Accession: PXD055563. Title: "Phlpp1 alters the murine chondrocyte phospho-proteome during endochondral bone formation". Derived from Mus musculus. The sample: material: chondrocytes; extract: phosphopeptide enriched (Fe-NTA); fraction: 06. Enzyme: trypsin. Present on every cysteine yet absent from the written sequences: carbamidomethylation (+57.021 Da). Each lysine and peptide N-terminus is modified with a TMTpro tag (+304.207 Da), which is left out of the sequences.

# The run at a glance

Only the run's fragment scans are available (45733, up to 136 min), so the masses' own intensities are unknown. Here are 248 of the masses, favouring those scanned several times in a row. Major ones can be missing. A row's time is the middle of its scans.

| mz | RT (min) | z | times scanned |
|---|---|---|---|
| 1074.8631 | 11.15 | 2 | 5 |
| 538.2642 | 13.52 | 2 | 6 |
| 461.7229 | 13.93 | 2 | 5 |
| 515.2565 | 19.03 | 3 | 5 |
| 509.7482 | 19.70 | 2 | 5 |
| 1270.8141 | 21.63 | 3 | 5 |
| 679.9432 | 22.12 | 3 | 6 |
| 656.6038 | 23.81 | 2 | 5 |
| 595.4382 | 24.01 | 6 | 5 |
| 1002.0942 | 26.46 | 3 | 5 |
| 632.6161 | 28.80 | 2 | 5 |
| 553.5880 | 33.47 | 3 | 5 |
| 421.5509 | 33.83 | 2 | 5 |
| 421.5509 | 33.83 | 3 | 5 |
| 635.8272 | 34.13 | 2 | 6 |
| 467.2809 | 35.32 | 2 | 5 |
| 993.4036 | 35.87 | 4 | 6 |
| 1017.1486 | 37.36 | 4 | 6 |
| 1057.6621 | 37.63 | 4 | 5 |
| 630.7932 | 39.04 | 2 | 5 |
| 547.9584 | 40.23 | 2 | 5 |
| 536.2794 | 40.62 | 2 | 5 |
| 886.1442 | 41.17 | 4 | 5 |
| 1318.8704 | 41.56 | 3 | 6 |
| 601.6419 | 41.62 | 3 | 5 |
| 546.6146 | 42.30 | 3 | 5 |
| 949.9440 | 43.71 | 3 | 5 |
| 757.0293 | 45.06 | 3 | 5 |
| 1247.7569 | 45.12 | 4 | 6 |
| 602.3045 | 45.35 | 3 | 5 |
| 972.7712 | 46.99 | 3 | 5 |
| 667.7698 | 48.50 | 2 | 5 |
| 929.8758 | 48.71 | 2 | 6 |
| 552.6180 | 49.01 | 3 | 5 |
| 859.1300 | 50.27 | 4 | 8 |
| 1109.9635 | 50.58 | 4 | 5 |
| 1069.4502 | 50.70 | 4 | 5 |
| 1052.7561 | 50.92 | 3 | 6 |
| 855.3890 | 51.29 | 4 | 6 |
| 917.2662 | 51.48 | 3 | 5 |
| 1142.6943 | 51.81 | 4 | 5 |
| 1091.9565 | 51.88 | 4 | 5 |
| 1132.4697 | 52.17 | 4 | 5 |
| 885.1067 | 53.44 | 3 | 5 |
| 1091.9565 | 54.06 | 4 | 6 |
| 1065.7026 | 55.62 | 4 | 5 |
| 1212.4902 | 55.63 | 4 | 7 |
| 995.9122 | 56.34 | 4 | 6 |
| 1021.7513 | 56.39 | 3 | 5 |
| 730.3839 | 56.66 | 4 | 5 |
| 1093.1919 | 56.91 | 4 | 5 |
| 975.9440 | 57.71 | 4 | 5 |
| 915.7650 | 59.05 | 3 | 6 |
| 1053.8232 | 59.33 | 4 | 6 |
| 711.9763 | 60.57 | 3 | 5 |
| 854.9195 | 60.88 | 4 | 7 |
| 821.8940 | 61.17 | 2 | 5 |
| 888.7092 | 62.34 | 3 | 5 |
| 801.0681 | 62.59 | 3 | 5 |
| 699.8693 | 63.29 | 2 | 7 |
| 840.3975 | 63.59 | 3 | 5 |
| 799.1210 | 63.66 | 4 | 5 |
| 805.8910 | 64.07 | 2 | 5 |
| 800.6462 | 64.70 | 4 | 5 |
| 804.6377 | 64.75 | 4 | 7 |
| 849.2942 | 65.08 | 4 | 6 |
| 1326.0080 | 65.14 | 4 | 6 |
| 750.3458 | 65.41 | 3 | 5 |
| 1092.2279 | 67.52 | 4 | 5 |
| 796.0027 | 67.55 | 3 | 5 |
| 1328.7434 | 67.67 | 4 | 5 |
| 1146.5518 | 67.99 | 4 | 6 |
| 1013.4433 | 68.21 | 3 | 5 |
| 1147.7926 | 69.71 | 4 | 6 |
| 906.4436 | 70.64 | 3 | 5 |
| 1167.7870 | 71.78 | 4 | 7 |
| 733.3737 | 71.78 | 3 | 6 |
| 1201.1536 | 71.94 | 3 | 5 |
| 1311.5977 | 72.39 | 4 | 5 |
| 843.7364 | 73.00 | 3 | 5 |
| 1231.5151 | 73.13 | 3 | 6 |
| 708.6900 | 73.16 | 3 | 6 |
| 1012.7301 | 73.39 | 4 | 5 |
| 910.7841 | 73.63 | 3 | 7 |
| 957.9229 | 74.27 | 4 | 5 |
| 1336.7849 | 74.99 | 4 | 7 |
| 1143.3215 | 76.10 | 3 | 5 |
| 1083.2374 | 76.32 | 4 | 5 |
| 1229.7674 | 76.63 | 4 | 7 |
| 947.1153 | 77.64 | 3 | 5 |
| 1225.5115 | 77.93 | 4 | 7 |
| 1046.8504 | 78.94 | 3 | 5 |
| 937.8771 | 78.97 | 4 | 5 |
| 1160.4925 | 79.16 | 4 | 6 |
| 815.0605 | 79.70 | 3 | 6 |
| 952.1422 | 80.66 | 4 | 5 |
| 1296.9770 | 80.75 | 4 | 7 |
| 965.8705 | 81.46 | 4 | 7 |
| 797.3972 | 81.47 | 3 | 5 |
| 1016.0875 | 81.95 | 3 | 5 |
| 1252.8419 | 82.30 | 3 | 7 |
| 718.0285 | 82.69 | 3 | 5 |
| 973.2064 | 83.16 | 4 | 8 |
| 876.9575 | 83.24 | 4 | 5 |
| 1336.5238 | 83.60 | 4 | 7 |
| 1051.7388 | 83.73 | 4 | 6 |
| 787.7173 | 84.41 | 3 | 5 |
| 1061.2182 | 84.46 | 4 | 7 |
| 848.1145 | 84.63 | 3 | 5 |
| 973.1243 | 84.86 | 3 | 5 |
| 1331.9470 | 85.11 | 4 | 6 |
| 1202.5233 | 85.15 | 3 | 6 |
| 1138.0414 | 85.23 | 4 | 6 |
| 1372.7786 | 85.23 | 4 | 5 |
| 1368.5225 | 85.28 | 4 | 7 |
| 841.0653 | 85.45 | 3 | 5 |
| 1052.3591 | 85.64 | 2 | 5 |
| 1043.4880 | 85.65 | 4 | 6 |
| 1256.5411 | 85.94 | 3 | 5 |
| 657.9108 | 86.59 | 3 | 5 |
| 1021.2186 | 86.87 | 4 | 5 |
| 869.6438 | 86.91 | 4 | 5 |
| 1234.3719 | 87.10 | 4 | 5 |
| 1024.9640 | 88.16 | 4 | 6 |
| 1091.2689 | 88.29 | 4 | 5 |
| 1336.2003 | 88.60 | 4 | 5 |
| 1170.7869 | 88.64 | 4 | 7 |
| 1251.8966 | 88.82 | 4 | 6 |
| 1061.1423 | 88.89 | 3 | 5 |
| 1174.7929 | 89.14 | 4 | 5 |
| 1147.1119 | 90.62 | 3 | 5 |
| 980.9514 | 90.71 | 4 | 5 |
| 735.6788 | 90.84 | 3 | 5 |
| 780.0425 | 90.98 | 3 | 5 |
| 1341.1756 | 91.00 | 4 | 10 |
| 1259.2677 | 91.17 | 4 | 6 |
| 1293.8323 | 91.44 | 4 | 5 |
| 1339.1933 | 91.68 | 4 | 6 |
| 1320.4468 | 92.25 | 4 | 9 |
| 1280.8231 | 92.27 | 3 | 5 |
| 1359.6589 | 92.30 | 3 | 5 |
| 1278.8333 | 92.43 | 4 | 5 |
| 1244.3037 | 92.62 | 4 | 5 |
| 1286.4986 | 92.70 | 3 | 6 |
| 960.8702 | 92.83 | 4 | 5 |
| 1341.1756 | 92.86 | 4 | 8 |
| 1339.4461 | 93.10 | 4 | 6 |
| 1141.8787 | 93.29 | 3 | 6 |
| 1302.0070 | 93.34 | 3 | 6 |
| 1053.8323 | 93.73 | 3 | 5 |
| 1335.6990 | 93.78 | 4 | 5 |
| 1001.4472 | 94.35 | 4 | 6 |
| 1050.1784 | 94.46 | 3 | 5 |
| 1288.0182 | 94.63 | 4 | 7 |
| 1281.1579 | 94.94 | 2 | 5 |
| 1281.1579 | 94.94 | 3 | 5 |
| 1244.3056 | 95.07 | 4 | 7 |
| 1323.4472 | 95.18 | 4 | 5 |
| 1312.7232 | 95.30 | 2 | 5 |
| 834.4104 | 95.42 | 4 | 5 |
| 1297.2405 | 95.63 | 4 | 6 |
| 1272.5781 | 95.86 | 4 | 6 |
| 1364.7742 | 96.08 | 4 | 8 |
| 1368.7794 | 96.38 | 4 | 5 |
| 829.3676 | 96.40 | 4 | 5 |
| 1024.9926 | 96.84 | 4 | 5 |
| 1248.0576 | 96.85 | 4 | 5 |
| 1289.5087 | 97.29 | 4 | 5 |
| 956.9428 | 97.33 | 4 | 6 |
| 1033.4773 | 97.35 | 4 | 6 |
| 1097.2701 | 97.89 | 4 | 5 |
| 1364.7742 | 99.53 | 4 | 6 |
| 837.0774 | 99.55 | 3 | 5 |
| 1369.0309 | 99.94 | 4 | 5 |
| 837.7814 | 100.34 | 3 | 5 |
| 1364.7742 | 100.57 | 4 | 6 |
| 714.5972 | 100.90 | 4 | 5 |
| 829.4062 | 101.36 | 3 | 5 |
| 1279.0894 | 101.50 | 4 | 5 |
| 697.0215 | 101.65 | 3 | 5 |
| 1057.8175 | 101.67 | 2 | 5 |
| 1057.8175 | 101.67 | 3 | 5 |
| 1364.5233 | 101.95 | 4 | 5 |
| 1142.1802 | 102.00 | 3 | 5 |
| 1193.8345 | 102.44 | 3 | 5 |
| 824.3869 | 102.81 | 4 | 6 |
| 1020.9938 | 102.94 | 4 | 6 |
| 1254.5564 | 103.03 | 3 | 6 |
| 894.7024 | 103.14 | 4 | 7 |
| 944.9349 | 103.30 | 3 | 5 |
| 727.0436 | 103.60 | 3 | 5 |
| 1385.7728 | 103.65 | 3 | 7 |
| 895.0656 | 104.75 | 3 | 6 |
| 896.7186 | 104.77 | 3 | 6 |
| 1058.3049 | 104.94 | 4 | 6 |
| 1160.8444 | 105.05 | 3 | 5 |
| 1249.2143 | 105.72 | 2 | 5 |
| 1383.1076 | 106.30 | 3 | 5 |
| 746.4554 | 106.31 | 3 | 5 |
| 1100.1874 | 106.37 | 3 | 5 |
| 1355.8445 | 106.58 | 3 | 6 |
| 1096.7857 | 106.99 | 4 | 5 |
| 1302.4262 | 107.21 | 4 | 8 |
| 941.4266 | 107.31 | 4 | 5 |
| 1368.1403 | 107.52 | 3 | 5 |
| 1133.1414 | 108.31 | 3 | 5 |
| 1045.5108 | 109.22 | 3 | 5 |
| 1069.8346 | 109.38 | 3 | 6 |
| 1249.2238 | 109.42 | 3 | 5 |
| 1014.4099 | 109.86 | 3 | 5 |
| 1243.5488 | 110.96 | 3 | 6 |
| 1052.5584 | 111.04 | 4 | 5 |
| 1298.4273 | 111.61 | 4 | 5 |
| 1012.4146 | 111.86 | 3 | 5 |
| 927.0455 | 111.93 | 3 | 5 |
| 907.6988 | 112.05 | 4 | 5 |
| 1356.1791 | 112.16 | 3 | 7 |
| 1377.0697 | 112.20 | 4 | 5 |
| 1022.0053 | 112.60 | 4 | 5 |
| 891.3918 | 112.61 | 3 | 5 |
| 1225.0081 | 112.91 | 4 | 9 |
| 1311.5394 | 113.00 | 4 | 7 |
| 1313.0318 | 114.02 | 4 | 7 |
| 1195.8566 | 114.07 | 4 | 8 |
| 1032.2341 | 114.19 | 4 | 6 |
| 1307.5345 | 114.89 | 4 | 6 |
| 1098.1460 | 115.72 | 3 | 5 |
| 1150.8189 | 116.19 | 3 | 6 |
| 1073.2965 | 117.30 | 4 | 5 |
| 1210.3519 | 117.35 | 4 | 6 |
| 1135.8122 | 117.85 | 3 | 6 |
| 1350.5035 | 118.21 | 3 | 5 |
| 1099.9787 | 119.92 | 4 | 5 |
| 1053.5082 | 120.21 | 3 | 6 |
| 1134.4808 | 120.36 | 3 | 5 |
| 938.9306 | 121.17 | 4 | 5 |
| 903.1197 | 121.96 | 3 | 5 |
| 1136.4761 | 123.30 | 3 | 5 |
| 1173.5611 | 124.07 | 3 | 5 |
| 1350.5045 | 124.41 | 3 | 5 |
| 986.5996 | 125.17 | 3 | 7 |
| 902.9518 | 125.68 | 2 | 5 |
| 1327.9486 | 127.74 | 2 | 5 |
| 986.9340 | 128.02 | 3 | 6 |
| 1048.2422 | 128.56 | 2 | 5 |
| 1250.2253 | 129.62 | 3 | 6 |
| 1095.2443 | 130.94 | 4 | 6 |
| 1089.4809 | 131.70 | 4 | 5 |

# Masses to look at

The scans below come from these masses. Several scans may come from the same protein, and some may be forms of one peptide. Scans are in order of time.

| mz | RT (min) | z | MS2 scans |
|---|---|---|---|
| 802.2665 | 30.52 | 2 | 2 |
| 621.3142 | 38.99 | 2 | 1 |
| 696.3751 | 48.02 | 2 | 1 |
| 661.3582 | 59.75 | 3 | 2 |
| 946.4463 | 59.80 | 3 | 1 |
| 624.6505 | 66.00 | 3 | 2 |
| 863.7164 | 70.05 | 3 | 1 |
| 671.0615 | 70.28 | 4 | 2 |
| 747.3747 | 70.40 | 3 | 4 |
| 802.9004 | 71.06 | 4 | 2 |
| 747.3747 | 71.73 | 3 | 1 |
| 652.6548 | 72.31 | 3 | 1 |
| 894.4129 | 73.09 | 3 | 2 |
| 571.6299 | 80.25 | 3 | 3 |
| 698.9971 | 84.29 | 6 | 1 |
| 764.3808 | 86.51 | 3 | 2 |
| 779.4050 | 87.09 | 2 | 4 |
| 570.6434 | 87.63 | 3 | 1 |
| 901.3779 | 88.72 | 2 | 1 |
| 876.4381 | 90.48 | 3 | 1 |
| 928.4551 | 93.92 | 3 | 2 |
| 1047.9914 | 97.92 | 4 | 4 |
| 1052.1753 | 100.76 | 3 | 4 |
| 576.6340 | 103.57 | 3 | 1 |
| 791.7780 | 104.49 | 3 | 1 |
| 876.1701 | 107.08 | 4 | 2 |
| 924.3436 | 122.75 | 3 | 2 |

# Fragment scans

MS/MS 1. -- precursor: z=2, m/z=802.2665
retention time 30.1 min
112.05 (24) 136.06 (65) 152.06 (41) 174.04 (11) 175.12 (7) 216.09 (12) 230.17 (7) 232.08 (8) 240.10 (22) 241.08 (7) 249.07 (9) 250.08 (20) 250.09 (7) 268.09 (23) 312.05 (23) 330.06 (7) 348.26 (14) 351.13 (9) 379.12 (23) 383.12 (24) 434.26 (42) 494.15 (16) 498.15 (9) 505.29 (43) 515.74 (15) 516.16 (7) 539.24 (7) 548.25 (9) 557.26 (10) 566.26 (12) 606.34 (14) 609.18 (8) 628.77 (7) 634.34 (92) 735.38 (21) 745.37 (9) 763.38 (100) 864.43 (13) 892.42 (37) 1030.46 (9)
Fragment matches: 249.07 y2 +DD | 434.26 b1 +E | 505.29 b2 +A | 634.34 b3 +E | 763.38 b4 +E | 892.42 b5 +E | 745.37 b4-H2O | 606.34 a3 | 735.38 a4 | 864.43 a5
Candidates: {"EAEEES[+79.9663]S[+79.9663]EDD": 0.99}
Protein: Translation initiation factor eIF2B subunit epsilon (Eif2b5, Q8CHW4)

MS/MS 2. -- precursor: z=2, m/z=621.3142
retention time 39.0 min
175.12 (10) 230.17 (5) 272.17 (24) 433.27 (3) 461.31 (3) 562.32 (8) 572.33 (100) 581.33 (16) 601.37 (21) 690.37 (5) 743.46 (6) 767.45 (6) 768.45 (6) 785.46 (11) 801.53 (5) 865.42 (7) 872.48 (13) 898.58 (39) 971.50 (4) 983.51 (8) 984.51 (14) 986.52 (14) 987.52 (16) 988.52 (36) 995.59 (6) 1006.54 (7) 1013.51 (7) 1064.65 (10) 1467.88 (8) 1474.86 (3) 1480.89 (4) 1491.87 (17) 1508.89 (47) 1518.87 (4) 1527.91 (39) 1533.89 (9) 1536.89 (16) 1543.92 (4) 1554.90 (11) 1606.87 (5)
Fragment matches: 175.12 y1 +R | 272.17 y2 +P | 433.27 b1 +Q | 562.32 b2 +E | 690.37 b3 +Q | 872.48 b5-H3PO4 | 572.33 p-H3PO4++
Candidates: {"QEQLS[+79.9663]PR": 0.99}
Protein: Nuclear receptor corepressor 2 (Ncor2, F8VQL9)

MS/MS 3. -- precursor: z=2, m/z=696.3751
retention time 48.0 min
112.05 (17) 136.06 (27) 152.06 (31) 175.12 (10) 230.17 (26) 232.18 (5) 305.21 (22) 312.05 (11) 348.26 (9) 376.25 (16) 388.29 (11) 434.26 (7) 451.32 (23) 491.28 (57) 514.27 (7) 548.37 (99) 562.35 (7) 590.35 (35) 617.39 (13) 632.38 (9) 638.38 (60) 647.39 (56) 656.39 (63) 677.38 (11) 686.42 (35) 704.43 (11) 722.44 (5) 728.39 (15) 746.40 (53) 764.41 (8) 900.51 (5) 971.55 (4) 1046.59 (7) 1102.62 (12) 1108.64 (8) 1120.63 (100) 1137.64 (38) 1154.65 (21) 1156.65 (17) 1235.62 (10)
Fragment matches: 451.32 y1 +K | 548.37 y2 +P | 376.25 b1 +A | 491.28 b2 +D | 590.35 b3 +V | 677.38 b4 +S | 617.39 y3-H3PO4 | 704.43 y4-H3PO4 | 746.40 b5-H3PO4 | 348.26 a1 | 562.35 a3 | 647.39 p-H3PO4++ | 305.21 whole tag
Candidates: {"ADVSS[+79.9663]PK": 0.99}
Protein: RNA exonuclease 1 homolog (Rexo1, Q7TT28)

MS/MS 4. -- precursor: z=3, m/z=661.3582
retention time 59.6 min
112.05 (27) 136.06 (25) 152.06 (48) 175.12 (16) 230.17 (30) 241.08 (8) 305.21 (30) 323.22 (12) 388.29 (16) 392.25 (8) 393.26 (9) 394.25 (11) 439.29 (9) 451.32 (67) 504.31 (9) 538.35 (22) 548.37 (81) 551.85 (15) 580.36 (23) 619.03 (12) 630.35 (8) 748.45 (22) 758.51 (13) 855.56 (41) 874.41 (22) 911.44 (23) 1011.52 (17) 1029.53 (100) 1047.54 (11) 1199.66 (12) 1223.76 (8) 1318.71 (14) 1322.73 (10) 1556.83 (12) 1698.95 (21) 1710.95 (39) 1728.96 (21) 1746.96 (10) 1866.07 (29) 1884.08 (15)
Fragment matches: 451.32 y1 +K | 548.37 y2 +P | 758.51 y4 +PL | 855.56 y5 +P | 630.35 b3-NH3 | 1029.53 b7-H3PO4 | 305.21 whole tag
Candidates: {"GREPESS[+79.9663]PPLPK": 0.65, "GREPES[+79.9663]SPPLPK": 0.25}
The doubt is over which residue is modified.
Protein: PH domain leucine-rich repeat-containing protein phosphatase 2 (Phlpp2, Q8BXA7)

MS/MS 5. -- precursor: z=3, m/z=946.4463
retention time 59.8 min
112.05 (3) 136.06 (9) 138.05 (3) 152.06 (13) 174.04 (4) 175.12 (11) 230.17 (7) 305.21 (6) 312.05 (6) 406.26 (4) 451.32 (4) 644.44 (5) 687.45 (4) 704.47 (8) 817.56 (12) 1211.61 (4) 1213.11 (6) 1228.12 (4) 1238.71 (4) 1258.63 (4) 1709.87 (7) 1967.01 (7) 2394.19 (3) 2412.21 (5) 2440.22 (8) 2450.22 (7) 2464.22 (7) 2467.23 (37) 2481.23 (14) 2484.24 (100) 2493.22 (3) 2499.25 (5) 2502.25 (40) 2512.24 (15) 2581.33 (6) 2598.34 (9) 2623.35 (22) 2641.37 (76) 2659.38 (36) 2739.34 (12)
Fragment matches: 175.12 y1 +R | 704.47 y3 +PK | 817.56 y4 +I | 1238.71 y7 +YEE | 406.26 b1 +T | 687.45 y3-NH3 | 1709.87 y12-H3PO4 | 1967.01 y14-H3PO4 | 305.21 whole tag
Candidates: {"TAS[+79.9663]ETRSEGS[+79.9663]EYEEIPKR": 0.35, "TAS[+79.9663]ETRS[+79.9663]EGSEYEEIPKR": 0.30, "TASET[+79.9663]RSEGS[+79.9663]EYEEIPKR": 0.10, "TASET[+79.9663]RS[+79.9663]EGSEYEEIPKR": 0.05}
The doubt is over which residue is modified.
Protein: Protein PRRC2A (Prrc2a, Q7TSC1), if the peptide is right

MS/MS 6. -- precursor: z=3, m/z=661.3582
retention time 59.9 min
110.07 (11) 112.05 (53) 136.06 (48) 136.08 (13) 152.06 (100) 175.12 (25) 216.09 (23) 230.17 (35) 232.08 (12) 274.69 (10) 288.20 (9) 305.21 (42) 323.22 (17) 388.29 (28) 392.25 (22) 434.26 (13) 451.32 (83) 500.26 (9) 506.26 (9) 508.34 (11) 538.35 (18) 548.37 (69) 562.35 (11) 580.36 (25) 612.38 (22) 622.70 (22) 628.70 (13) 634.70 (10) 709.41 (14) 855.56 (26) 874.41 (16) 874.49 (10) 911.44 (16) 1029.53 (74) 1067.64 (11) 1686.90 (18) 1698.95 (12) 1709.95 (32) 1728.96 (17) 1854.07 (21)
Fragment matches: 451.32 y1 +K | 548.37 y2 +P | 274.69 y2++ | 855.56 y5 +PPL | 1029.53 b7-H3PO4 | 628.70 p-H3PO4+++ | 305.21 whole tag
Candidates: {"GREPESS[+79.9663]PPLPK": 0.65, "GREPES[+79.9663]SPPLPK": 0.20}
The doubt is over which residue is modified.
Protein: PH domain leucine-rich repeat-containing protein phosphatase 2 (Phlpp2, Q8BXA7)

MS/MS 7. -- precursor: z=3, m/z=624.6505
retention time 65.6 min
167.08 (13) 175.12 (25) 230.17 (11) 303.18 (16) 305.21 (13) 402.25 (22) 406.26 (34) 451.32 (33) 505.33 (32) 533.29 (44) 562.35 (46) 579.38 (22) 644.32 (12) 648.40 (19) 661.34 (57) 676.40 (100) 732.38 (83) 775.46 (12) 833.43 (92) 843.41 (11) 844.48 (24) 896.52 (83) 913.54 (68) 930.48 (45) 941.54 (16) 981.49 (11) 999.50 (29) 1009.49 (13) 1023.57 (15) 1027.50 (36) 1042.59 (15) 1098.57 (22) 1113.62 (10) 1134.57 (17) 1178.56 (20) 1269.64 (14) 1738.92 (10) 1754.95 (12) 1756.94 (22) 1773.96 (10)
Fragment matches: 175.12 y1 +R | 303.18 y2 +Q | 402.25 y3 +V | 533.29 y4 +M | 661.34 y5 +Q | 732.38 y6 +A | 833.43 y7 +T | 930.48 y8 +P | 406.26 b1 +T | 505.33 b2 +V | 562.35 b3 +G | 676.40 b4 +N | 775.46 b5 +V | 644.32 y5-NH3 | 999.50 y9-H3PO4 | 1098.57 y10-H3PO4 | 1269.64 y12-H3PO4 | 844.48 b6-H3PO4 | 941.54 b7-H3PO4 | 1042.59 b8-H3PO4 | 1113.62 b9-H3PO4 | 648.40 a4 | 305.21 whole tag
Candidates: {"TVGNVS[+79.9663]PTAQMVQR": 0.99}
Protein: RNA-binding protein 7 (Rbm7, Q9CQT2)

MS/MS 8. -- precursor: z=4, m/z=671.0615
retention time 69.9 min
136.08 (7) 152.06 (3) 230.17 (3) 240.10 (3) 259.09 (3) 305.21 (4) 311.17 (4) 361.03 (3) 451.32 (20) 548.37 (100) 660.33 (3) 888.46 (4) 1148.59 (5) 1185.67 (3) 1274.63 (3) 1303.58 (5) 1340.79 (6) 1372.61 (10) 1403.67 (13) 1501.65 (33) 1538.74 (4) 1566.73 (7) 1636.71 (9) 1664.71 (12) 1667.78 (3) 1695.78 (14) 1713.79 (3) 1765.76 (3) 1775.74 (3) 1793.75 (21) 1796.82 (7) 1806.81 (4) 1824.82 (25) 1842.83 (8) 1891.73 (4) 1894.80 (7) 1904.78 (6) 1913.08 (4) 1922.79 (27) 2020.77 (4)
Fragment matches: 451.32 y1 +K | 548.37 y2 +P | 1303.58 b9 | 1891.73 b13 | 2020.77 b14 +E | 1148.59 b8-H3PO4 | 1372.61 b10-H3PO4 | 1501.65 b11-H3PO4 | 1664.71 b12-H3PO4 | 1793.75 b13-H3PO4 | 1922.79 b14-H3PO4 | 259.09 internal EE | 136.08 imm. Y | 305.21 whole tag
Candidates: {"TASETRS[+79.9663]EGS[+79.9663]EYEEIPK": 0.30, "TAS[+79.9663]ETRSEGS[+79.9663]EYEEIPK": 0.25, "T[+79.9663]ASETRSEGS[+79.9663]EYEEIPK": 0.25, "TASET[+79.9663]RSEGS[+79.9663]EYEEIPK": 0.15}
The doubt is over which residue is modified.
Protein: Protein PRRC2A (Prrc2a, Q7TSC1)

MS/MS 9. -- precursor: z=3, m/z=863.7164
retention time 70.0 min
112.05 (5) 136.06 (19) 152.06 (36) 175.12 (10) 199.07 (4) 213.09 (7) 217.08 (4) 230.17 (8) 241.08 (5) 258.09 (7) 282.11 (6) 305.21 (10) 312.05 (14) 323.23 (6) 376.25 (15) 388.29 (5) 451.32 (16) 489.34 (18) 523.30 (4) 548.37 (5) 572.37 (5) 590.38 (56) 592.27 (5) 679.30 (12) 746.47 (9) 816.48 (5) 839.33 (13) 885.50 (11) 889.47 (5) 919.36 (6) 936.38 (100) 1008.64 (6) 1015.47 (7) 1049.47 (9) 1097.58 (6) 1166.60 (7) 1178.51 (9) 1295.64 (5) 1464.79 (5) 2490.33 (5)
Fragment matches: 175.12 y1 +R | 592.27 y5 | 679.30 y6 +S | 839.33 y7 +C | 936.38 y8 +P | 1049.47 y9 +L | 1178.51 y10 +E | 376.25 b1 +A | 489.34 b2 +L | 590.38 b3 +T | 816.48 b5 +PE | 919.36 y8-NH3 | 572.37 b3-H2O | 885.50 b6-H3PO4 | 1097.58 b8-H3PO4 | 199.07 internal SE-H2O | 213.09 internal PD | 217.08 internal SE | 258.09 internal PC | 305.21 whole tag
Candidates: {"ALTPES[+79.9663]PDSEELPCSSENSR": 0.95}
Protein: Transcription factor E4F1 (E4f1, Q8CCE9)

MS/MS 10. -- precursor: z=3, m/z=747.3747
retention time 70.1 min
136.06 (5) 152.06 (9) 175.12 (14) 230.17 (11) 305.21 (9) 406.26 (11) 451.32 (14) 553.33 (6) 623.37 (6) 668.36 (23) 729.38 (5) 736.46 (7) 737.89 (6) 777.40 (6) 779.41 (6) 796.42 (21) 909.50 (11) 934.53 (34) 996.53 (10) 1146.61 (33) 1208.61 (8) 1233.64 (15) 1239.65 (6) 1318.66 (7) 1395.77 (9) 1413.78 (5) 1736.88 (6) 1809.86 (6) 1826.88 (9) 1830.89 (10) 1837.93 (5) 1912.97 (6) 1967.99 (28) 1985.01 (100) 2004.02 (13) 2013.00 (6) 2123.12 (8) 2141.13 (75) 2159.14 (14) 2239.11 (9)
Fragment matches: 175.12 y1 +R | 736.46 y3 +KE | 406.26 b1 +T | 553.33 b2 +F | 668.36 b3 +D | 796.42 b4 +Q | 909.50 b5 +L | 996.53 b6 +S | 1208.61 b8 +PD | 934.53 y5-H3PO4 | 1146.61 y7-H3PO4 | 1233.64 y8-H3PO4 | 737.89 y10-H3PO4++ | 1736.88 y12-H3PO4 | 305.21 whole tag
Candidates: {"TFDQLSPDES[+79.9663]KER": 0.99}
Protein: Reticulocalbin-1 (Rcn1, Q05186)

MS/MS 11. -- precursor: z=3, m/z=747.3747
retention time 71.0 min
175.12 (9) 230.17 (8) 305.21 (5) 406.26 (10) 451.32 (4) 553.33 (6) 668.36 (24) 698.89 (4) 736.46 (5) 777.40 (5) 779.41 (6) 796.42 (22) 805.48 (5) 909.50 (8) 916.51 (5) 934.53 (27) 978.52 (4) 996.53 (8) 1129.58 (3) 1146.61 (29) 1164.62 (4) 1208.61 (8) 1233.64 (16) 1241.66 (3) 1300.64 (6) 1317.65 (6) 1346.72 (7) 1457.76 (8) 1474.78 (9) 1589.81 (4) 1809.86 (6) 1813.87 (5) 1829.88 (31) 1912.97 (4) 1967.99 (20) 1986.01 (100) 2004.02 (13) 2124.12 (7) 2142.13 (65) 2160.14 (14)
Same precursor as scan 10. The peaks in common include scan 10's b2, b3, b4, b5, b6, b8, y1 and y3.
Fragment matches: 175.12 y1 +R | 736.46 y3 +KE | 406.26 b1 +T | 553.33 b2 +F | 668.36 b3 +D | 796.42 b4 +Q | 909.50 b5 +L | 996.53 b6 +S | 1208.61 b8 +PD | 805.48 y4-H3PO4 | 934.53 y5-H3PO4 | 1146.61 y7-H3PO4 | 1233.64 y8-H3PO4 | 1346.72 y9-H3PO4 | 1474.78 y10-H3PO4 | 1589.81 y11-H3PO4 | 978.52 b6-H2O | 305.21 whole tag
Candidates: {"TFDQLSPDES[+79.9663]KER": 0.99}
Protein: Reticulocalbin-1 (Rcn1, Q05186)

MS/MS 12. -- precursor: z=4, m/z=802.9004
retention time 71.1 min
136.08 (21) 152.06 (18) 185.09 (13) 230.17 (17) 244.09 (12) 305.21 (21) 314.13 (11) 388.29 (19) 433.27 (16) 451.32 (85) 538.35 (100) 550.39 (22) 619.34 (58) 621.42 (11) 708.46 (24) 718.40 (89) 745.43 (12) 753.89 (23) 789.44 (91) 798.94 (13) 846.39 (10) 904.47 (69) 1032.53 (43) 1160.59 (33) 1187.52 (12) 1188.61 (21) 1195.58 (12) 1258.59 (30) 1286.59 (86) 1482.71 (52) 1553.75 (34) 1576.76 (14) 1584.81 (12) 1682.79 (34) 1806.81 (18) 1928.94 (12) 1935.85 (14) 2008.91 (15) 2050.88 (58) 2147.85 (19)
Fragment matches: 451.32 y1 +K | 538.35 y2 +S | 708.46 y4 +GI | 1187.52 b7 | 1286.59 b8 +V | 1482.71 b10 +PV | 1553.75 b11 +A | 1682.79 b12 +E | 904.47 y16-H2O++ | 745.43 b4-H3PO4 | 1188.61 b8-H3PO4 | 1584.81 b12-H3PO4 | 1258.59 a8 | 185.09 internal PS | 305.21 whole tag
Candidates: {"RQSS[+79.9663]PSCVPVAETSSSIGNGDGISK": 0.65, "RQSSPS[+79.9663]CVPVAETSSSIGNGDGISK": 0.10, "RQS[+79.9663]SPSCVPVAETSSSIGNGDGISK": 0.10}
The doubt is over which residue is modified.
Protein: Mitogen-activated protein kinase kinase kinase kinase 5 (Map4k5, Q8BPM2)

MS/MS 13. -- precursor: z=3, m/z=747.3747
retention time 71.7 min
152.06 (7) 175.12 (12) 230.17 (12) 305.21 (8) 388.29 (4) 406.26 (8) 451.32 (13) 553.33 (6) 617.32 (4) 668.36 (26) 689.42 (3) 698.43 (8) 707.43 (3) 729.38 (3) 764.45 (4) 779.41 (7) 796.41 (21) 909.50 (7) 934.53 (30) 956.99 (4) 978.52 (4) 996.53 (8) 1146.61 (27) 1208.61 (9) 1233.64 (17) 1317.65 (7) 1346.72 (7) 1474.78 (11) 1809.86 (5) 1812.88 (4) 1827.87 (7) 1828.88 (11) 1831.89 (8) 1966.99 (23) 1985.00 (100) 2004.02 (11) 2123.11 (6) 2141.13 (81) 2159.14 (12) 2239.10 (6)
The same precursor as scan 10, but 2 min later. Recurring here: that scan's b1, b2, b3, b4, b5, b6, b8 and y1.
Fragment matches: 175.12 y1 +R | 406.26 b1 +T | 553.33 b2 +F | 668.36 b3 +D | 796.41 b4 +Q | 909.50 b5 +L | 996.53 b6 +S | 1208.61 b8 +PD | 934.53 y5-H3PO4 | 1146.61 y7-H3PO4 | 1233.64 y8-H3PO4 | 617.32 y8-H3PO4++ | 1346.72 y9-H3PO4 | 1474.78 y10-H3PO4 | 978.52 b6-H2O | 305.21 whole tag
Candidates: {"TFDQLSPDES[+79.9663]KER": 0.99}
Protein: Reticulocalbin-1 (Rcn1, Q05186)

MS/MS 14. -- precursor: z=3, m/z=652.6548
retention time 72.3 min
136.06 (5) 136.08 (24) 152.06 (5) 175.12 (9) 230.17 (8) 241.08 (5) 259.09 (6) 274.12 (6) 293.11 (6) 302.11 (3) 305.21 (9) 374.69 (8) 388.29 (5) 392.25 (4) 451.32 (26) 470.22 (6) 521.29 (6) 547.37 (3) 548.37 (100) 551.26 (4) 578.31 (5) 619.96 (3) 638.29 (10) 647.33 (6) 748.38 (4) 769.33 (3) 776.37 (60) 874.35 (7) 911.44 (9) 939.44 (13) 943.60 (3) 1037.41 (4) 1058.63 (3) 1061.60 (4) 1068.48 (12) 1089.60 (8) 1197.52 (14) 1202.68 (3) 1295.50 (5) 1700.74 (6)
Fragment matches: 451.32 y1 +K | 548.37 y2 +P | 392.25 b1 +S | 521.29 b2 +E | 578.31 b3 +G | 874.35 b5 +S[+79.9663]E | 1037.41 b6 +Y | 1295.50 b8 +EE | 647.33 b4-H3PO4 | 776.37 b5-H3PO4 | 939.44 b6-H3PO4 | 1068.48 b7-H3PO4 | 1197.52 b8-H3PO4 | 241.08 internal EE-H2O | 259.09 internal EE | 293.11 internal EY | 136.08 imm. Y | 305.21 whole tag
Candidates: {"SEGS[+79.9663]EYEEIPK": 0.70, "SEGS[+79.9663]EYEELPK": 0.30}
The sequence fits with Ile and with Leu.
Protein: Protein PRRC2A (Prrc2a, Q7TSC1)

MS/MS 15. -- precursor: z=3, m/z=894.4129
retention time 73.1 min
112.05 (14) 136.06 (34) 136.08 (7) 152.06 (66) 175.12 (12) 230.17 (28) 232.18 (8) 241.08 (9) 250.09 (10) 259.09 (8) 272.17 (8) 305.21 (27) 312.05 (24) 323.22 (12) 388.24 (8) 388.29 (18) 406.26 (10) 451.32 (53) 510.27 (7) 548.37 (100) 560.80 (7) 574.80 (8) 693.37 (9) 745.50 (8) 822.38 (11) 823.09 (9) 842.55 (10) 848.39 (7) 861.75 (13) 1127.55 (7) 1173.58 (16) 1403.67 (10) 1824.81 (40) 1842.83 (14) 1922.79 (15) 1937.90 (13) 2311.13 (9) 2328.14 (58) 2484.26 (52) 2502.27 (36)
Fragment matches: 451.32 y1 +K | 548.37 y2 +P | 406.26 b1 +T | 693.37 b4 +ASE | 510.27 b7-H3PO4++ | 574.80 b8-H3PO4++ | 1922.79 b14-H3PO4 | 861.75 p-H3PO4+++ | 136.08 imm. Y | 305.21 whole tag
Candidates: {"TASETRS[+79.9663]EGSEY[+79.9663]EEIPK": 0.35, "TASET[+79.9663]RSEGSEY[+79.9663]EEIPK": 0.20, "TASETRS[+79.9663]EGS[+79.9663]EYEEIPK": 0.15, "TASET[+79.9663]RSEGS[+79.9663]EYEEIPK": 0.10}
The doubt is over which residue is modified.
Protein: Protein PRRC2A (Prrc2a, Q7TSC1)

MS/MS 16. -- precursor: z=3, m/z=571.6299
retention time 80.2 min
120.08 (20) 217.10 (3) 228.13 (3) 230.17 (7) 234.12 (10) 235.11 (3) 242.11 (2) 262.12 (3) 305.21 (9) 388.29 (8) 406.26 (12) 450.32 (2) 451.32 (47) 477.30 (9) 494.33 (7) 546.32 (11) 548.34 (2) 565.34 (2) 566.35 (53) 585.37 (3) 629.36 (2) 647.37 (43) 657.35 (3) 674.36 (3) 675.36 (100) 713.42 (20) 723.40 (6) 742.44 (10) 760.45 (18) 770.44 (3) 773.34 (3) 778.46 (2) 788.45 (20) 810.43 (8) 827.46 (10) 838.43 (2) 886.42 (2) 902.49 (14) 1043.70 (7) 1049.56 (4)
Fragment matches: 451.32 y1 +K | 566.35 y2 +D | 713.42 y3 +F | 827.46 y4 +N | 406.26 b1 +T | 477.30 b2 +A | 773.34 b4 +S[+79.9663]E | 886.42 b5 +I | 548.34 y2-H2O | 810.43 y4-NH3 | 546.32 b3-H3PO4 | 675.36 b4-H3PO4 | 788.45 b5-H3PO4 | 902.49 b6-H3PO4 | 1049.56 b7-H3PO4 | 228.13 internal IN | 234.12 internal NF-CO | 262.12 internal NF | 120.08 imm. F | 305.21 whole tag
Candidates: {"TAS[+79.9663]EINFDK": 0.99}
Protein: Mitogen-activated protein kinase kinase kinase kinase 5 (Map4k5, Q8BPM2)

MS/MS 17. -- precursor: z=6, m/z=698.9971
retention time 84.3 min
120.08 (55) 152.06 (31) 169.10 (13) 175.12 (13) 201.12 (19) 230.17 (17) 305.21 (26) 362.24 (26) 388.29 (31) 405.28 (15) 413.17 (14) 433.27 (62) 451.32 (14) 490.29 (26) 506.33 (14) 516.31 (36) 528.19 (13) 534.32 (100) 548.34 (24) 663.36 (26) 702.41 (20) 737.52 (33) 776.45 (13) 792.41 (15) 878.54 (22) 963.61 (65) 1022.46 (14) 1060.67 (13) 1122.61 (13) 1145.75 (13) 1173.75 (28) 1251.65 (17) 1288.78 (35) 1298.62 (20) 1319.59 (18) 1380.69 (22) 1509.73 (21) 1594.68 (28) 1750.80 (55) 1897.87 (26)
Fragment matches: 175.12 y1 +R | 878.54 y5 | 1122.61 y7 +ED | 1251.65 y8 +E | 1380.69 y9 +E | 1509.73 y10 +E | 362.24 b1 +G | 433.27 b2 +A | 534.32 b3 +T | 702.41 b5 +PA | 1750.80 y13-H3PO4 | 1897.87 y14-H3PO4 | 516.31 b3-H2O | 405.28 a2 | 506.33 a3 | 169.10 internal PA | 413.17 internal PAED | 528.19 internal PAEDD | 548.34 internal DK | 663.36 internal DKD | 776.45 internal DKDI | 792.41 internal DEDK | 120.08 imm. F | 305.21 whole tag
Candidates: {"GATPAEDDEDKDIDLFGS[+79.9663]DEEEEDKEAAR": 0.90}
Protein: Elongation factor 1-delta (Eef1d, P57776)

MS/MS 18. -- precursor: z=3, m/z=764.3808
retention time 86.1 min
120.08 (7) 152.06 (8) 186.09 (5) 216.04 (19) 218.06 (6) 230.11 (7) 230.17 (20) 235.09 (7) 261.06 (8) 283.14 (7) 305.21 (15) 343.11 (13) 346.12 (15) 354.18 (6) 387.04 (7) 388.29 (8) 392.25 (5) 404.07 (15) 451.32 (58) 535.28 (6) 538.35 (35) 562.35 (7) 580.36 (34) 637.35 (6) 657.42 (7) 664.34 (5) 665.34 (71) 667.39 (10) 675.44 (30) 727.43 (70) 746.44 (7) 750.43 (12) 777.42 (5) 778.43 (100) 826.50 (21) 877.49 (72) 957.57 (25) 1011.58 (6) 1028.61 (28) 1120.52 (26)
Fragment matches: 451.32 y1 +K | 580.36 y2 +E | 727.43 y3 +F | 826.50 y4 +V | 1011.58 y6 +GQ | 392.25 b1 +S | 665.34 b4 +SGE | 778.43 b5 +I | 877.49 b6 +V | 1120.52 b7 +Y[+79.9663] | 562.35 y2-H2O | 637.35 a4 | 750.43 a5 | 186.09 internal GQ | 218.06 internal CG | 343.11 internal VY[+79.9663] | 346.12 internal CGQ | 404.07 internal Y[+79.9663]C | 120.08 imm. F | 216.04 imm. Y(ph) | 305.21 whole tag
Candidates: {"SSGEIVY[+79.9663]CGQVFEK": 0.99}
Protein: Large ribosomal subunit protein eL20 (Rpl18a, P62717)

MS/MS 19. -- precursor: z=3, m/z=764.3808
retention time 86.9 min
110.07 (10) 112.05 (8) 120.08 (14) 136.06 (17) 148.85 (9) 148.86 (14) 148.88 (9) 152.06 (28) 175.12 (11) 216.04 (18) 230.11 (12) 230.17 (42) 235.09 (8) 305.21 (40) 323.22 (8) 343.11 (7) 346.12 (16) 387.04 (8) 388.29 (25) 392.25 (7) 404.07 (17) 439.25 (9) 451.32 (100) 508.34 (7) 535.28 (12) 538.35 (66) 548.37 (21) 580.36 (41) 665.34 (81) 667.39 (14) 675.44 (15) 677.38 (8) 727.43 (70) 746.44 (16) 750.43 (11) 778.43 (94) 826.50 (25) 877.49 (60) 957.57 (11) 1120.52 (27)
Same precursor as scan 18. Shared peaks include that scan's b4, b5, b6, b7, y1, y2, y3 and y4.
Fragment matches: 451.32 y1 +K | 580.36 y2 +E | 727.43 y3 +F | 826.50 y4 +V | 392.25 b1 +S | 665.34 b4 +SGE | 778.43 b5 +I | 877.49 b6 +V | 1120.52 b7 +Y[+79.9663] | 750.43 a5 | 343.11 internal VY[+79.9663] | 346.12 internal CGQ | 404.07 internal Y[+79.9663]C | 120.08 imm. F | 216.04 imm. Y(ph) | 305.21 whole tag
Candidates: {"SSGEIVY[+79.9663]CGQVFEK": 0.99}
Protein: Large ribosomal subunit protein eL20 (Rpl18a, P62717)

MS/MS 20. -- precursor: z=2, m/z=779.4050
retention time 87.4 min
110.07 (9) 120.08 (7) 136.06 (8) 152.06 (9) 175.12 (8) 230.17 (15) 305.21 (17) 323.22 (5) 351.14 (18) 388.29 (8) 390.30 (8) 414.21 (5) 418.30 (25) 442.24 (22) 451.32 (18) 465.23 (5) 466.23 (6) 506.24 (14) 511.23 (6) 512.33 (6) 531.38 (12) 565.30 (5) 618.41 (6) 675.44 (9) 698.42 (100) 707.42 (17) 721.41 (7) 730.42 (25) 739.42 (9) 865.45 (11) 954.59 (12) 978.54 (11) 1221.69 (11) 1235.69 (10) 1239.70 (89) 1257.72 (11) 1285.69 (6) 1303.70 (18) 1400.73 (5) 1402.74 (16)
Fragment matches: 175.12 y1 +R | 506.24 y4 +PM[+15.9949]S | 418.30 b1 +L | 531.38 b2 +I | 618.41 b3 +S | 675.44 b4 +G | 442.24 y4-CH4SO | 465.23 y9-H3PO4++ | 954.59 b7-H3PO4 | 390.30 a1 | 730.42 p-H3PO4++ | 305.21 whole tag
Candidates: {"LISGPLS[+79.9663]PM[+15.9949]SR": 0.99}
Protein: Protein PRRC2A (Prrc2a, Q7TSC1)

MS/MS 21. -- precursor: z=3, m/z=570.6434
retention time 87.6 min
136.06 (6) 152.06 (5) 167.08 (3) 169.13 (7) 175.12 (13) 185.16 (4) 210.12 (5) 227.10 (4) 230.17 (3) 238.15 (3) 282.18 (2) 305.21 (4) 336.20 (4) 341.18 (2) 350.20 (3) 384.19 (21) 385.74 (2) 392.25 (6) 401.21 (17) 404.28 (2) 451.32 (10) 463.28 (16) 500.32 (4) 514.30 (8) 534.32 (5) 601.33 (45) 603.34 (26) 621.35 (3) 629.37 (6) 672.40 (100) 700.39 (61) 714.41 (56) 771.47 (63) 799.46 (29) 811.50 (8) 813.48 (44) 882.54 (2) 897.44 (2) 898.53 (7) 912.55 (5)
Fragment matches: 175.12 y1 +R | 401.21 y3 +PE | 514.30 y4 +I | 601.33 y5 +S | 714.41 y6 +I | 813.48 y7 +V | 912.55 y8 +V | 392.25 b1 +S | 463.28 b2 +A | 534.32 b3 +A | 897.44 b6 +S[+79.9663]PV | 384.19 y3-NH3 | 603.34 b4-H3PO4 | 700.39 b5-H3PO4 | 799.46 b6-H3PO4 | 898.53 b7-H3PO4 | 227.10 internal PE | 305.21 whole tag
Candidates: {"SAAS[+79.9663]PVVISIPER": 0.99}
Protein: Protein SON (Son, Q9QX47)

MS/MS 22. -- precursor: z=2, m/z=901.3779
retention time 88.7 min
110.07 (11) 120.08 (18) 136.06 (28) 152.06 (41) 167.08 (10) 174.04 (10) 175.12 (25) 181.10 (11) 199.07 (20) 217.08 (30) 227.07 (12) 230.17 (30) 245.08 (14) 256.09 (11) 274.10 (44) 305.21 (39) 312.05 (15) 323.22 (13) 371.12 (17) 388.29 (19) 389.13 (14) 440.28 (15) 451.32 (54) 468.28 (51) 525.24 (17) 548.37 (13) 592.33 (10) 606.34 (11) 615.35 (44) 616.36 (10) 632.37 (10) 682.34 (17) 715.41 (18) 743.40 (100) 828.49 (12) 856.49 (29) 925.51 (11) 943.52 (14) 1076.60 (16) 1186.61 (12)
Fragment matches: 468.28 b1 +Y | 615.35 b2 +F | 743.40 b3 +Q | 856.49 b4 +I | 943.52 b5 +S | 1186.61 b7 +QD | 217.08 y2-H3PO4 | 274.10 y3-H3PO4 | 389.13 y4-H3PO4 | 925.51 b5-H2O | 440.28 a1 | 715.41 a3 | 828.49 a4 | 227.07 internal DE-H2O | 245.08 internal DE | 120.08 imm. F | 305.21 whole tag
Candidates: {"YFQISQDEDGS[+79.9663]E": 0.99}
Protein: Ribosomal protein eL22-like 1 (Rpl22l1, Q9D7S7)

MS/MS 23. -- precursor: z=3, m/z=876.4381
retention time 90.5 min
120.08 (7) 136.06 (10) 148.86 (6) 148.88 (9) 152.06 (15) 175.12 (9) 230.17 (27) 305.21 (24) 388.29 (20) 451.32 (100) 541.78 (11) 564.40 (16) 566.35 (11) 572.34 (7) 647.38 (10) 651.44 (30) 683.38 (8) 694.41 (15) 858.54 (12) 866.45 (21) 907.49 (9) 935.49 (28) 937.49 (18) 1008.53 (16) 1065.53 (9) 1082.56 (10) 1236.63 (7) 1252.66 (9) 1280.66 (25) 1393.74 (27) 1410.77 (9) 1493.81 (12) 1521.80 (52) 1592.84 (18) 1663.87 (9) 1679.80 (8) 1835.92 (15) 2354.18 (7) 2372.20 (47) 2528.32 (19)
Fragment matches: 451.32 y1 +K | 566.35 y2 +D | 694.41 y3 +Q | 866.45 y5 +GD | 937.49 y6 +A | 1008.53 y7 +A | 935.49 b5-H3PO4 | 1082.56 b6-H3PO4 | 541.78 b6-H3PO4++ | 1280.66 b8-H3PO4 | 1393.74 b9-H3PO4 | 1521.80 b10-H3PO4 | 1592.84 b11-H3PO4 | 1663.87 b12-H3PO4 | 1835.92 b14-H3PO4 | 120.08 imm. F | 305.21 whole tag
Candidates: {"FS[+79.9663]REEFPTLQAAGDQDK": 0.99}
Protein: Protein PRRC2A (Prrc2a, Q7TSC1)

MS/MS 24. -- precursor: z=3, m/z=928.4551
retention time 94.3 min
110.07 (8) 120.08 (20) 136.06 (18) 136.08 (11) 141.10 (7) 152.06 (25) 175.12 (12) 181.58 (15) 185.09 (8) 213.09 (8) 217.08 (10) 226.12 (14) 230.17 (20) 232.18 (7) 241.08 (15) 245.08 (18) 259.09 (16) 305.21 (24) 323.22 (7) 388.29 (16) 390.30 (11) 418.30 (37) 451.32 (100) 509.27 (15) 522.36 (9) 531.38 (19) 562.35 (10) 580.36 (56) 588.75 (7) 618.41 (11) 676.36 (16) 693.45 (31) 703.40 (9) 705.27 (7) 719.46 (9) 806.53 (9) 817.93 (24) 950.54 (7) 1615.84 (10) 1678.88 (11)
Fragment matches: 451.32 y1 +K | 580.36 y2 +E | 693.45 y3 +L | 806.53 y4 +L | 418.30 b1 +I | 531.38 b2 +I | 618.41 b3 +S | 719.46 b4 +T | 950.54 b7 +SSG | 562.35 y2-H2O | 390.30 a1 | 217.08 internal DE-CO | 241.08 internal EE-H2O | 245.08 internal DE | 259.09 internal EE | 305.21 whole tag
Candidates: {"IISTSSGS[+79.9663]GNDSGGDEELLEK": 0.45, "IISTSSGSGNDS[+79.9663]GGDEELLEK": 0.25, "IISTS[+79.9663]SGSGNDSGGDEELLEK": 0.10, "IISTSS[+79.9663]GSGNDSGGDEELLEK": 0.05}
The doubt is over which residue is modified.
Protein: Protein prune homolog 2 (Prune2, Q52KR3)

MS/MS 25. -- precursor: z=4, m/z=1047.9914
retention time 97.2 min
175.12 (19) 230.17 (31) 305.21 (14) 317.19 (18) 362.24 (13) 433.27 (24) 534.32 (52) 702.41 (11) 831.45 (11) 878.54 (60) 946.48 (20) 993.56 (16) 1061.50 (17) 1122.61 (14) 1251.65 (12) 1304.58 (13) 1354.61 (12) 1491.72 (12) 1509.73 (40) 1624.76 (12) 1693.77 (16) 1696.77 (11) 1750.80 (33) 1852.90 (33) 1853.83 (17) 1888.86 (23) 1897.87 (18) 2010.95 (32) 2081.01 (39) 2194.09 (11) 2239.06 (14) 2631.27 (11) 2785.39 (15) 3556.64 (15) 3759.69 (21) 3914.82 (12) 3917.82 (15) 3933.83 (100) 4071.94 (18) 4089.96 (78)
The same neutral mass as scan 17, in a different charge state, but 13 min later. The peaks in common include that scan's b2, b3, b5, y1, y5, y7, y8 and y10.
Fragment matches: 175.12 y1 +R | 317.19 y3 +AA | 878.54 y5 +KE | 993.56 y6 +D | 1122.61 y7 +E | 1251.65 y8 +E | 1509.73 y10 +EE | 1624.76 y11 +D | 362.24 b1 +G | 433.27 b2 +A | 534.32 b3 +T | 702.41 b5 +PA | 831.45 b6 +E | 946.48 b7 +D | 1061.50 b8 +D | 1852.90 b12 | 2081.01 b14 +ID | 2194.09 b15 +L | 1491.72 y10-H2O | 1693.77 y12-H3PO4 | 1750.80 y13-H3PO4 | 1897.87 y14-H3PO4 | 2010.95 y15-H3PO4 | 2239.06 y17-H3PO4 | 305.21 whole tag
Candidates: {"GATPAEDDEDKDIDLFGS[+79.9663]DEEEEDKEAAR": 0.99}
Protein: Elongation factor 1-delta (Eef1d, P57776)

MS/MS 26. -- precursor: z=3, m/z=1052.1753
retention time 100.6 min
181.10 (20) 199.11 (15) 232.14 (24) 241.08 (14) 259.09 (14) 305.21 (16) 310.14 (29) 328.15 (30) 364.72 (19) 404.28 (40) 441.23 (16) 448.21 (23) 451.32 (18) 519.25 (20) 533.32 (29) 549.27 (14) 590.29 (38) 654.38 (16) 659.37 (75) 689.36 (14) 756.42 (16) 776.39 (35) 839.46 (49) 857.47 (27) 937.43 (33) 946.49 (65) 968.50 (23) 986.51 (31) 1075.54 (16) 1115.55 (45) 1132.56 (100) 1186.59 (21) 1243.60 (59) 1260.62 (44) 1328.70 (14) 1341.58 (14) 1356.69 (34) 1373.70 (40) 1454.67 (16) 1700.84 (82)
Fragment matches: 232.14 y2 +GR | 181.10 y3++ +E | 448.21 y4 +S | 519.25 y5 +A | 590.29 y6 +A | 689.36 y7 +V | 776.39 y8 +S | 946.49 y10 +GL | 1075.54 y11 +E | 1132.56 y12 +G | 1260.62 y13 +Q | 1373.70 y14 +L | 1700.84 y17 +PTE | 404.28 b1 +V | 533.32 b2 +E | 1341.58 b10 | 1454.67 b11 +L | 659.37 b4-H3PO4 | 756.42 b5-H3PO4 | 857.47 b6-H3PO4 | 937.43 b6-H2O | 986.51 b7-H3PO4 | 1115.55 b8-H3PO4 | 1186.59 b9-H3PO4 | 1243.60 b10-H3PO4 | 1356.69 b11-H3PO4 | 199.11 internal PT | 241.08 internal EE-H2O | 259.09 internal EE | 310.14 internal PTE-H2O | 328.15 internal PTE | 441.23 internal LPTE | 305.21 whole tag
Candidates: {"VEGS[+79.9663]PTEEAGLPTELQGEGLSVAASEGR": 0.99}
Protein: Lipopolysaccharide-responsive and beige-like anchor protein (Lrba, E9Q3Y4)

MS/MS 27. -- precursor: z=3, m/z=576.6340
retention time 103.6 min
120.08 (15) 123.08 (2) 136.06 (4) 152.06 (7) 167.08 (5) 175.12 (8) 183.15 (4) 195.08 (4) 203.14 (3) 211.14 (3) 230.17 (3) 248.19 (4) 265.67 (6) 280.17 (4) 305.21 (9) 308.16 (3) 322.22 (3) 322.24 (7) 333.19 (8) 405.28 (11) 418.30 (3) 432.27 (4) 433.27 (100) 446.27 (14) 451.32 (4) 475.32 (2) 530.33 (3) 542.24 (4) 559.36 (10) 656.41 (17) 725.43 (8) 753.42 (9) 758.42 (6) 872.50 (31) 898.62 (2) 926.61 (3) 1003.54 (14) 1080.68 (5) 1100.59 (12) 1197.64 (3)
Fragment matches: 175.12 y1 +R | 333.19 y3 +SA | 446.27 y4 +I | 559.36 y5 +L | 656.41 y6 +P | 433.27 b1 +Q | 530.33 b2 +P | 758.42 b4 +PM | 725.43 y7-H3PO4 | 872.50 y8-H3PO4 | 1003.54 y9-H3PO4 | 1100.59 y10-H3PO4 | 1197.64 y11-H3PO4 | 405.28 a1 | 183.15 internal PL-CO | 211.14 internal PL | 120.08 imm. F | 305.21 whole tag
Candidates: {"QPPMFS[+79.9663]PLISAR": 0.99}
Protein: Intersectin-2 (Itsn2, Q9Z0R6)

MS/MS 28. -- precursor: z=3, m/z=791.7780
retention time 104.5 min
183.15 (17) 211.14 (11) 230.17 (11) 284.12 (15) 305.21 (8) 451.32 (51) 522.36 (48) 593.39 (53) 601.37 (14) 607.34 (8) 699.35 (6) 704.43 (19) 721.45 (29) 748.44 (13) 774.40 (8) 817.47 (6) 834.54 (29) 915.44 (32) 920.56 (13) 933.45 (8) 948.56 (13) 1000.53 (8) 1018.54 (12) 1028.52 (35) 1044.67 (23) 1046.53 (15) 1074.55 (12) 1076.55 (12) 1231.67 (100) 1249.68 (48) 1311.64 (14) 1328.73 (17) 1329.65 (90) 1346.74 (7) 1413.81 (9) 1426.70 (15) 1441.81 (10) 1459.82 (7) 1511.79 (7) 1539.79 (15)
Fragment matches: 451.32 y1 +K | 522.36 y2 +A | 593.39 y3 +A | 721.45 y4 +Q | 834.54 y5 +L | 1044.67 y7 +PI | 699.35 b3 +ARS[+79.9663] | 933.45 b5 +FS | 1046.53 b6 +L | 1329.65 b9 +PAD | 1426.70 b10 +P | 1539.79 b11 +I | 704.43 y4-NH3 | 601.37 b3-H3PO4 | 748.44 b4-H3PO4 | 915.44 b5-H2O | 948.56 b6-H3PO4 | 1028.52 b6-H2O | 1231.67 b9-H3PO4 | 1311.64 b9-H2O | 1328.73 b10-H3PO4 | 1441.81 b11-H3PO4 | 1018.54 a6 | 1511.79 a11 | 183.15 internal LP-CO | 211.14 internal LP | 284.12 internal PAD | 305.21 whole tag
Candidates: {"ARS[+79.9663]FSLPADPILQAAK": 0.99}
Protein: Protein phosphatase 1 regulatory subunit 3G (Ppp1r3g, Q9CW07)

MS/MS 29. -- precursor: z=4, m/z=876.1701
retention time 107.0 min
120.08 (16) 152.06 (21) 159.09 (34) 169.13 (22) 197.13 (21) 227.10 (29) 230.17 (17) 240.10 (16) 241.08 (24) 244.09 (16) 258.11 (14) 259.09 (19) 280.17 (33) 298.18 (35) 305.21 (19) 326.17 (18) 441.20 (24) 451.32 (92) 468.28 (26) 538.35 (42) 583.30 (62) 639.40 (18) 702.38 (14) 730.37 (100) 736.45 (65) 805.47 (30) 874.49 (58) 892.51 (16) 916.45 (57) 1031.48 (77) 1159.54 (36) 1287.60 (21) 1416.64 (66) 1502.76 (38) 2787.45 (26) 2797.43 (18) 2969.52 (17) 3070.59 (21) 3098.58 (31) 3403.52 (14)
Fragment matches: 451.32 y1 +K | 538.35 y2 +S | 639.40 y3 +T | 736.45 y4 +P | 468.28 b1 +Y | 583.30 b2 +D | 730.37 b3 +F | 916.45 b4 +W | 1031.48 b5 +D | 1159.54 b6 +Q | 1287.60 b7 +Q | 1416.64 b8 +E | 805.47 y5-H3PO4 | 892.51 y6-H3PO4 | 702.38 a3 | 169.13 internal PV-CO | 197.13 internal PV | 227.10 internal EP | 240.10 internal QE-H2O | 244.09 internal DQ | 258.11 internal QE | 280.17 internal PVT-H2O | 298.18 internal PVT | 326.17 internal EPV | 441.20 internal PEVD | 120.08 imm. F | 159.09 imm. W | 305.21 whole tag
Candidates: {"YDFWDQQEPVTVAPEVDTSSS[+79.9663]PTSK": 0.95}
Protein: Kinesin family member 13B (Kif13b, A0A286YCV9)

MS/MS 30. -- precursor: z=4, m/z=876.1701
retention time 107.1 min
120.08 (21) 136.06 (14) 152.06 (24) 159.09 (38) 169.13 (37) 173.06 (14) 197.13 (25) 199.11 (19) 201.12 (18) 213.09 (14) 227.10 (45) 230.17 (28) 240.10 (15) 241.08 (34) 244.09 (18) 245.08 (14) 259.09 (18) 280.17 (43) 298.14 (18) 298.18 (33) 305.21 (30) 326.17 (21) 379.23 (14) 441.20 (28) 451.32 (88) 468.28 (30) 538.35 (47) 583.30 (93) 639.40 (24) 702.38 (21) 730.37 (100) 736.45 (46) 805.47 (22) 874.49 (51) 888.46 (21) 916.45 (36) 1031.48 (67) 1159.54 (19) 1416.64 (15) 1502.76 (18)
Same precursor as scan 29 and at about the same time. The peaks in common include scan 29's b4, b5, b6, b8, y1, y2, y3 and y4.
Fragment matches: 451.32 y1 +K | 538.35 y2 +S | 639.40 y3 +T | 736.45 y4 +P | 468.28 b1 +Y | 583.30 b2 +D | 730.37 b3 +F | 916.45 b4 +W | 1031.48 b5 +D | 1159.54 b6 +Q | 1416.64 b8 +QE | 805.47 y5-H3PO4 | 702.38 a3 | 888.46 a4 | 169.13 internal PV-CO | 197.13 internal PV | 199.11 internal PT | 201.12 internal VT | 227.10 internal EP | 244.09 internal DQ | 280.17 internal PVT-H2O | 298.14 internal APE | 298.18 internal PVT | 326.17 internal EPV | 441.20 internal PEVD | 120.08 imm. F | 159.09 imm. W | 305.21 whole tag
Candidates: {"YDFWDQQEPVTVAPEVDTSSS[+79.9663]PTSK": 0.90}
Protein: Kinesin family member 13B (Kif13b, A0A286YCV9)

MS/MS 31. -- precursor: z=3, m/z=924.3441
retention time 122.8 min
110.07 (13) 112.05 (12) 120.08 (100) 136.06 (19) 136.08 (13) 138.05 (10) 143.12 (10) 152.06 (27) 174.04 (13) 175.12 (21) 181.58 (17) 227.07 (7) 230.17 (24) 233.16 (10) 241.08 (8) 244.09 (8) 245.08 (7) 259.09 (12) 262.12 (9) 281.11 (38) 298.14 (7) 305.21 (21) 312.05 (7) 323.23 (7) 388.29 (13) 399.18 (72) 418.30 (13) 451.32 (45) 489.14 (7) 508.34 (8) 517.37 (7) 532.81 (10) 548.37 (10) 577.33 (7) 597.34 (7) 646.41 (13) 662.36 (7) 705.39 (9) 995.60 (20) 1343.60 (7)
Fragment matches: no assignments
Candidates: unidentified

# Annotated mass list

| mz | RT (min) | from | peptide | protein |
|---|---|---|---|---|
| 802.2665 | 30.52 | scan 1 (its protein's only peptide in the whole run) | EAEEES[+79.9663]S[+79.9663]EDD | Eif2b5 (rests on one peptide) |
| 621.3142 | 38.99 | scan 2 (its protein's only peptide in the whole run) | QEQLS[+79.9663]PR | Ncor2 (rests on one peptide) |
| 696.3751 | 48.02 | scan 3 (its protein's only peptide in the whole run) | ADVSS[+79.9663]PK | Rexo1 (rests on one peptide) |
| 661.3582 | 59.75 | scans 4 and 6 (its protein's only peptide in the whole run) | GREPESS[+79.9663]PPLPK (site uncertain) | Phlpp2 (rests on one peptide) |
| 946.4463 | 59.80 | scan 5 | TAS[+79.9663]ETRSEGS[+79.9663]EYEEIPKR (only a guess) | Prrc2a, if the peptide is right |
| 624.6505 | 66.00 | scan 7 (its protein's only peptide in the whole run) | TVGNVS[+79.9663]PTAQMVQR | Rbm7 (rests on one peptide) |
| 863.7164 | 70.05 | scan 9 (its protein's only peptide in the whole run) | ALTPES[+79.9663]PDSEELPCSSENSR | E4f1 (rests on one peptide) |
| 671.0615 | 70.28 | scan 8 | TASETRS[+79.9663]EGS[+79.9663]EYEEIPK (site uncertain) | Prrc2a |
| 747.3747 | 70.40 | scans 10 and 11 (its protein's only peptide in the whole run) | TFDQLSPDES[+79.9663]KER | Rcn1 (rests on one peptide) |
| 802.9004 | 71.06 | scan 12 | RQSS[+79.9663]PSCVPVAETSSSIGNGDGISK (site uncertain) | Map4k5 |
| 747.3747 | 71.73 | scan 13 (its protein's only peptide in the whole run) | TFDQLSPDES[+79.9663]KER | Rcn1 (rests on one peptide) |
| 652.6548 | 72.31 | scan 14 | SEGS[+79.9663]EYEEIPK (I or L uncertain) | Prrc2a |
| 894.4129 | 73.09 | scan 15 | TASETRS[+79.9663]EGSEY[+79.9663]EEIPK (site uncertain) | Prrc2a |
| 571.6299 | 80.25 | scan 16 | TAS[+79.9663]EINFDK | Map4k5 |
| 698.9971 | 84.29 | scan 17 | GATPAEDDEDKDIDLFGS[+79.9663]DEEEEDKEAAR | Eef1d |
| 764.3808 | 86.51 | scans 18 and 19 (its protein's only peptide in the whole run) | SSGEIVY[+79.9663]CGQVFEK | Rpl18a (rests on one peptide) |
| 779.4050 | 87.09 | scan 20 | LISGPLS[+79.9663]PM[+15.9949]SR | Prrc2a |
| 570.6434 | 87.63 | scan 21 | SAAS[+79.9663]PVVISIPER | Son |
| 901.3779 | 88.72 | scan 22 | YFQISQDEDGS[+79.9663]E | Rpl22l1 |
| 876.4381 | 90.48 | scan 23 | FS[+79.9663]REEFPTLQAAGDQDK | Prrc2a |
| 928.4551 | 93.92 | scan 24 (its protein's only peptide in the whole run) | IISTSSGS[+79.9663]GNDSGGDEELLEK (site uncertain) | Prune2 (rests on one peptide) |
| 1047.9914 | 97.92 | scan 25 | GATPAEDDEDKDIDLFGS[+79.9663]DEEEEDKEAAR | Eef1d |
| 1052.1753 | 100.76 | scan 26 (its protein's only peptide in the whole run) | VEGS[+79.9663]PTEEAGLPTELQGEGLSVAASEGR | Lrba (rests on one peptide) |
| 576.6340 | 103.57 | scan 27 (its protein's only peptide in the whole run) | QPPMFS[+79.9663]PLISAR | Itsn2 (rests on one peptide) |
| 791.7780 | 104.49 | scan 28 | ARS[+79.9663]FSLPADPILQAAK | Ppp1r3g |
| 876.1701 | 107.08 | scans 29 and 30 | YDFWDQQEPVTVAPEVDTSSS[+79.9663]PTSK | Kif13b |
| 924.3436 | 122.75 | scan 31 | no label | - |

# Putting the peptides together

- Scans 8, 14, 15, 20 and 23: 4 peptides of Protein PRRC2A (Prrc2a, Q7TSC1). These scans cover residues 165-181, 1081-1097 and 1211-1221 of its 2158 residues. Scan 5 may belong here too.
- Scans 12 and 16: 2 peptides of Mitogen-activated protein kinase kinase kinase kinase 5 (Map4k5, Q8BPM2). These scans cover residues 333-341 and 431-455 of its 847 residues.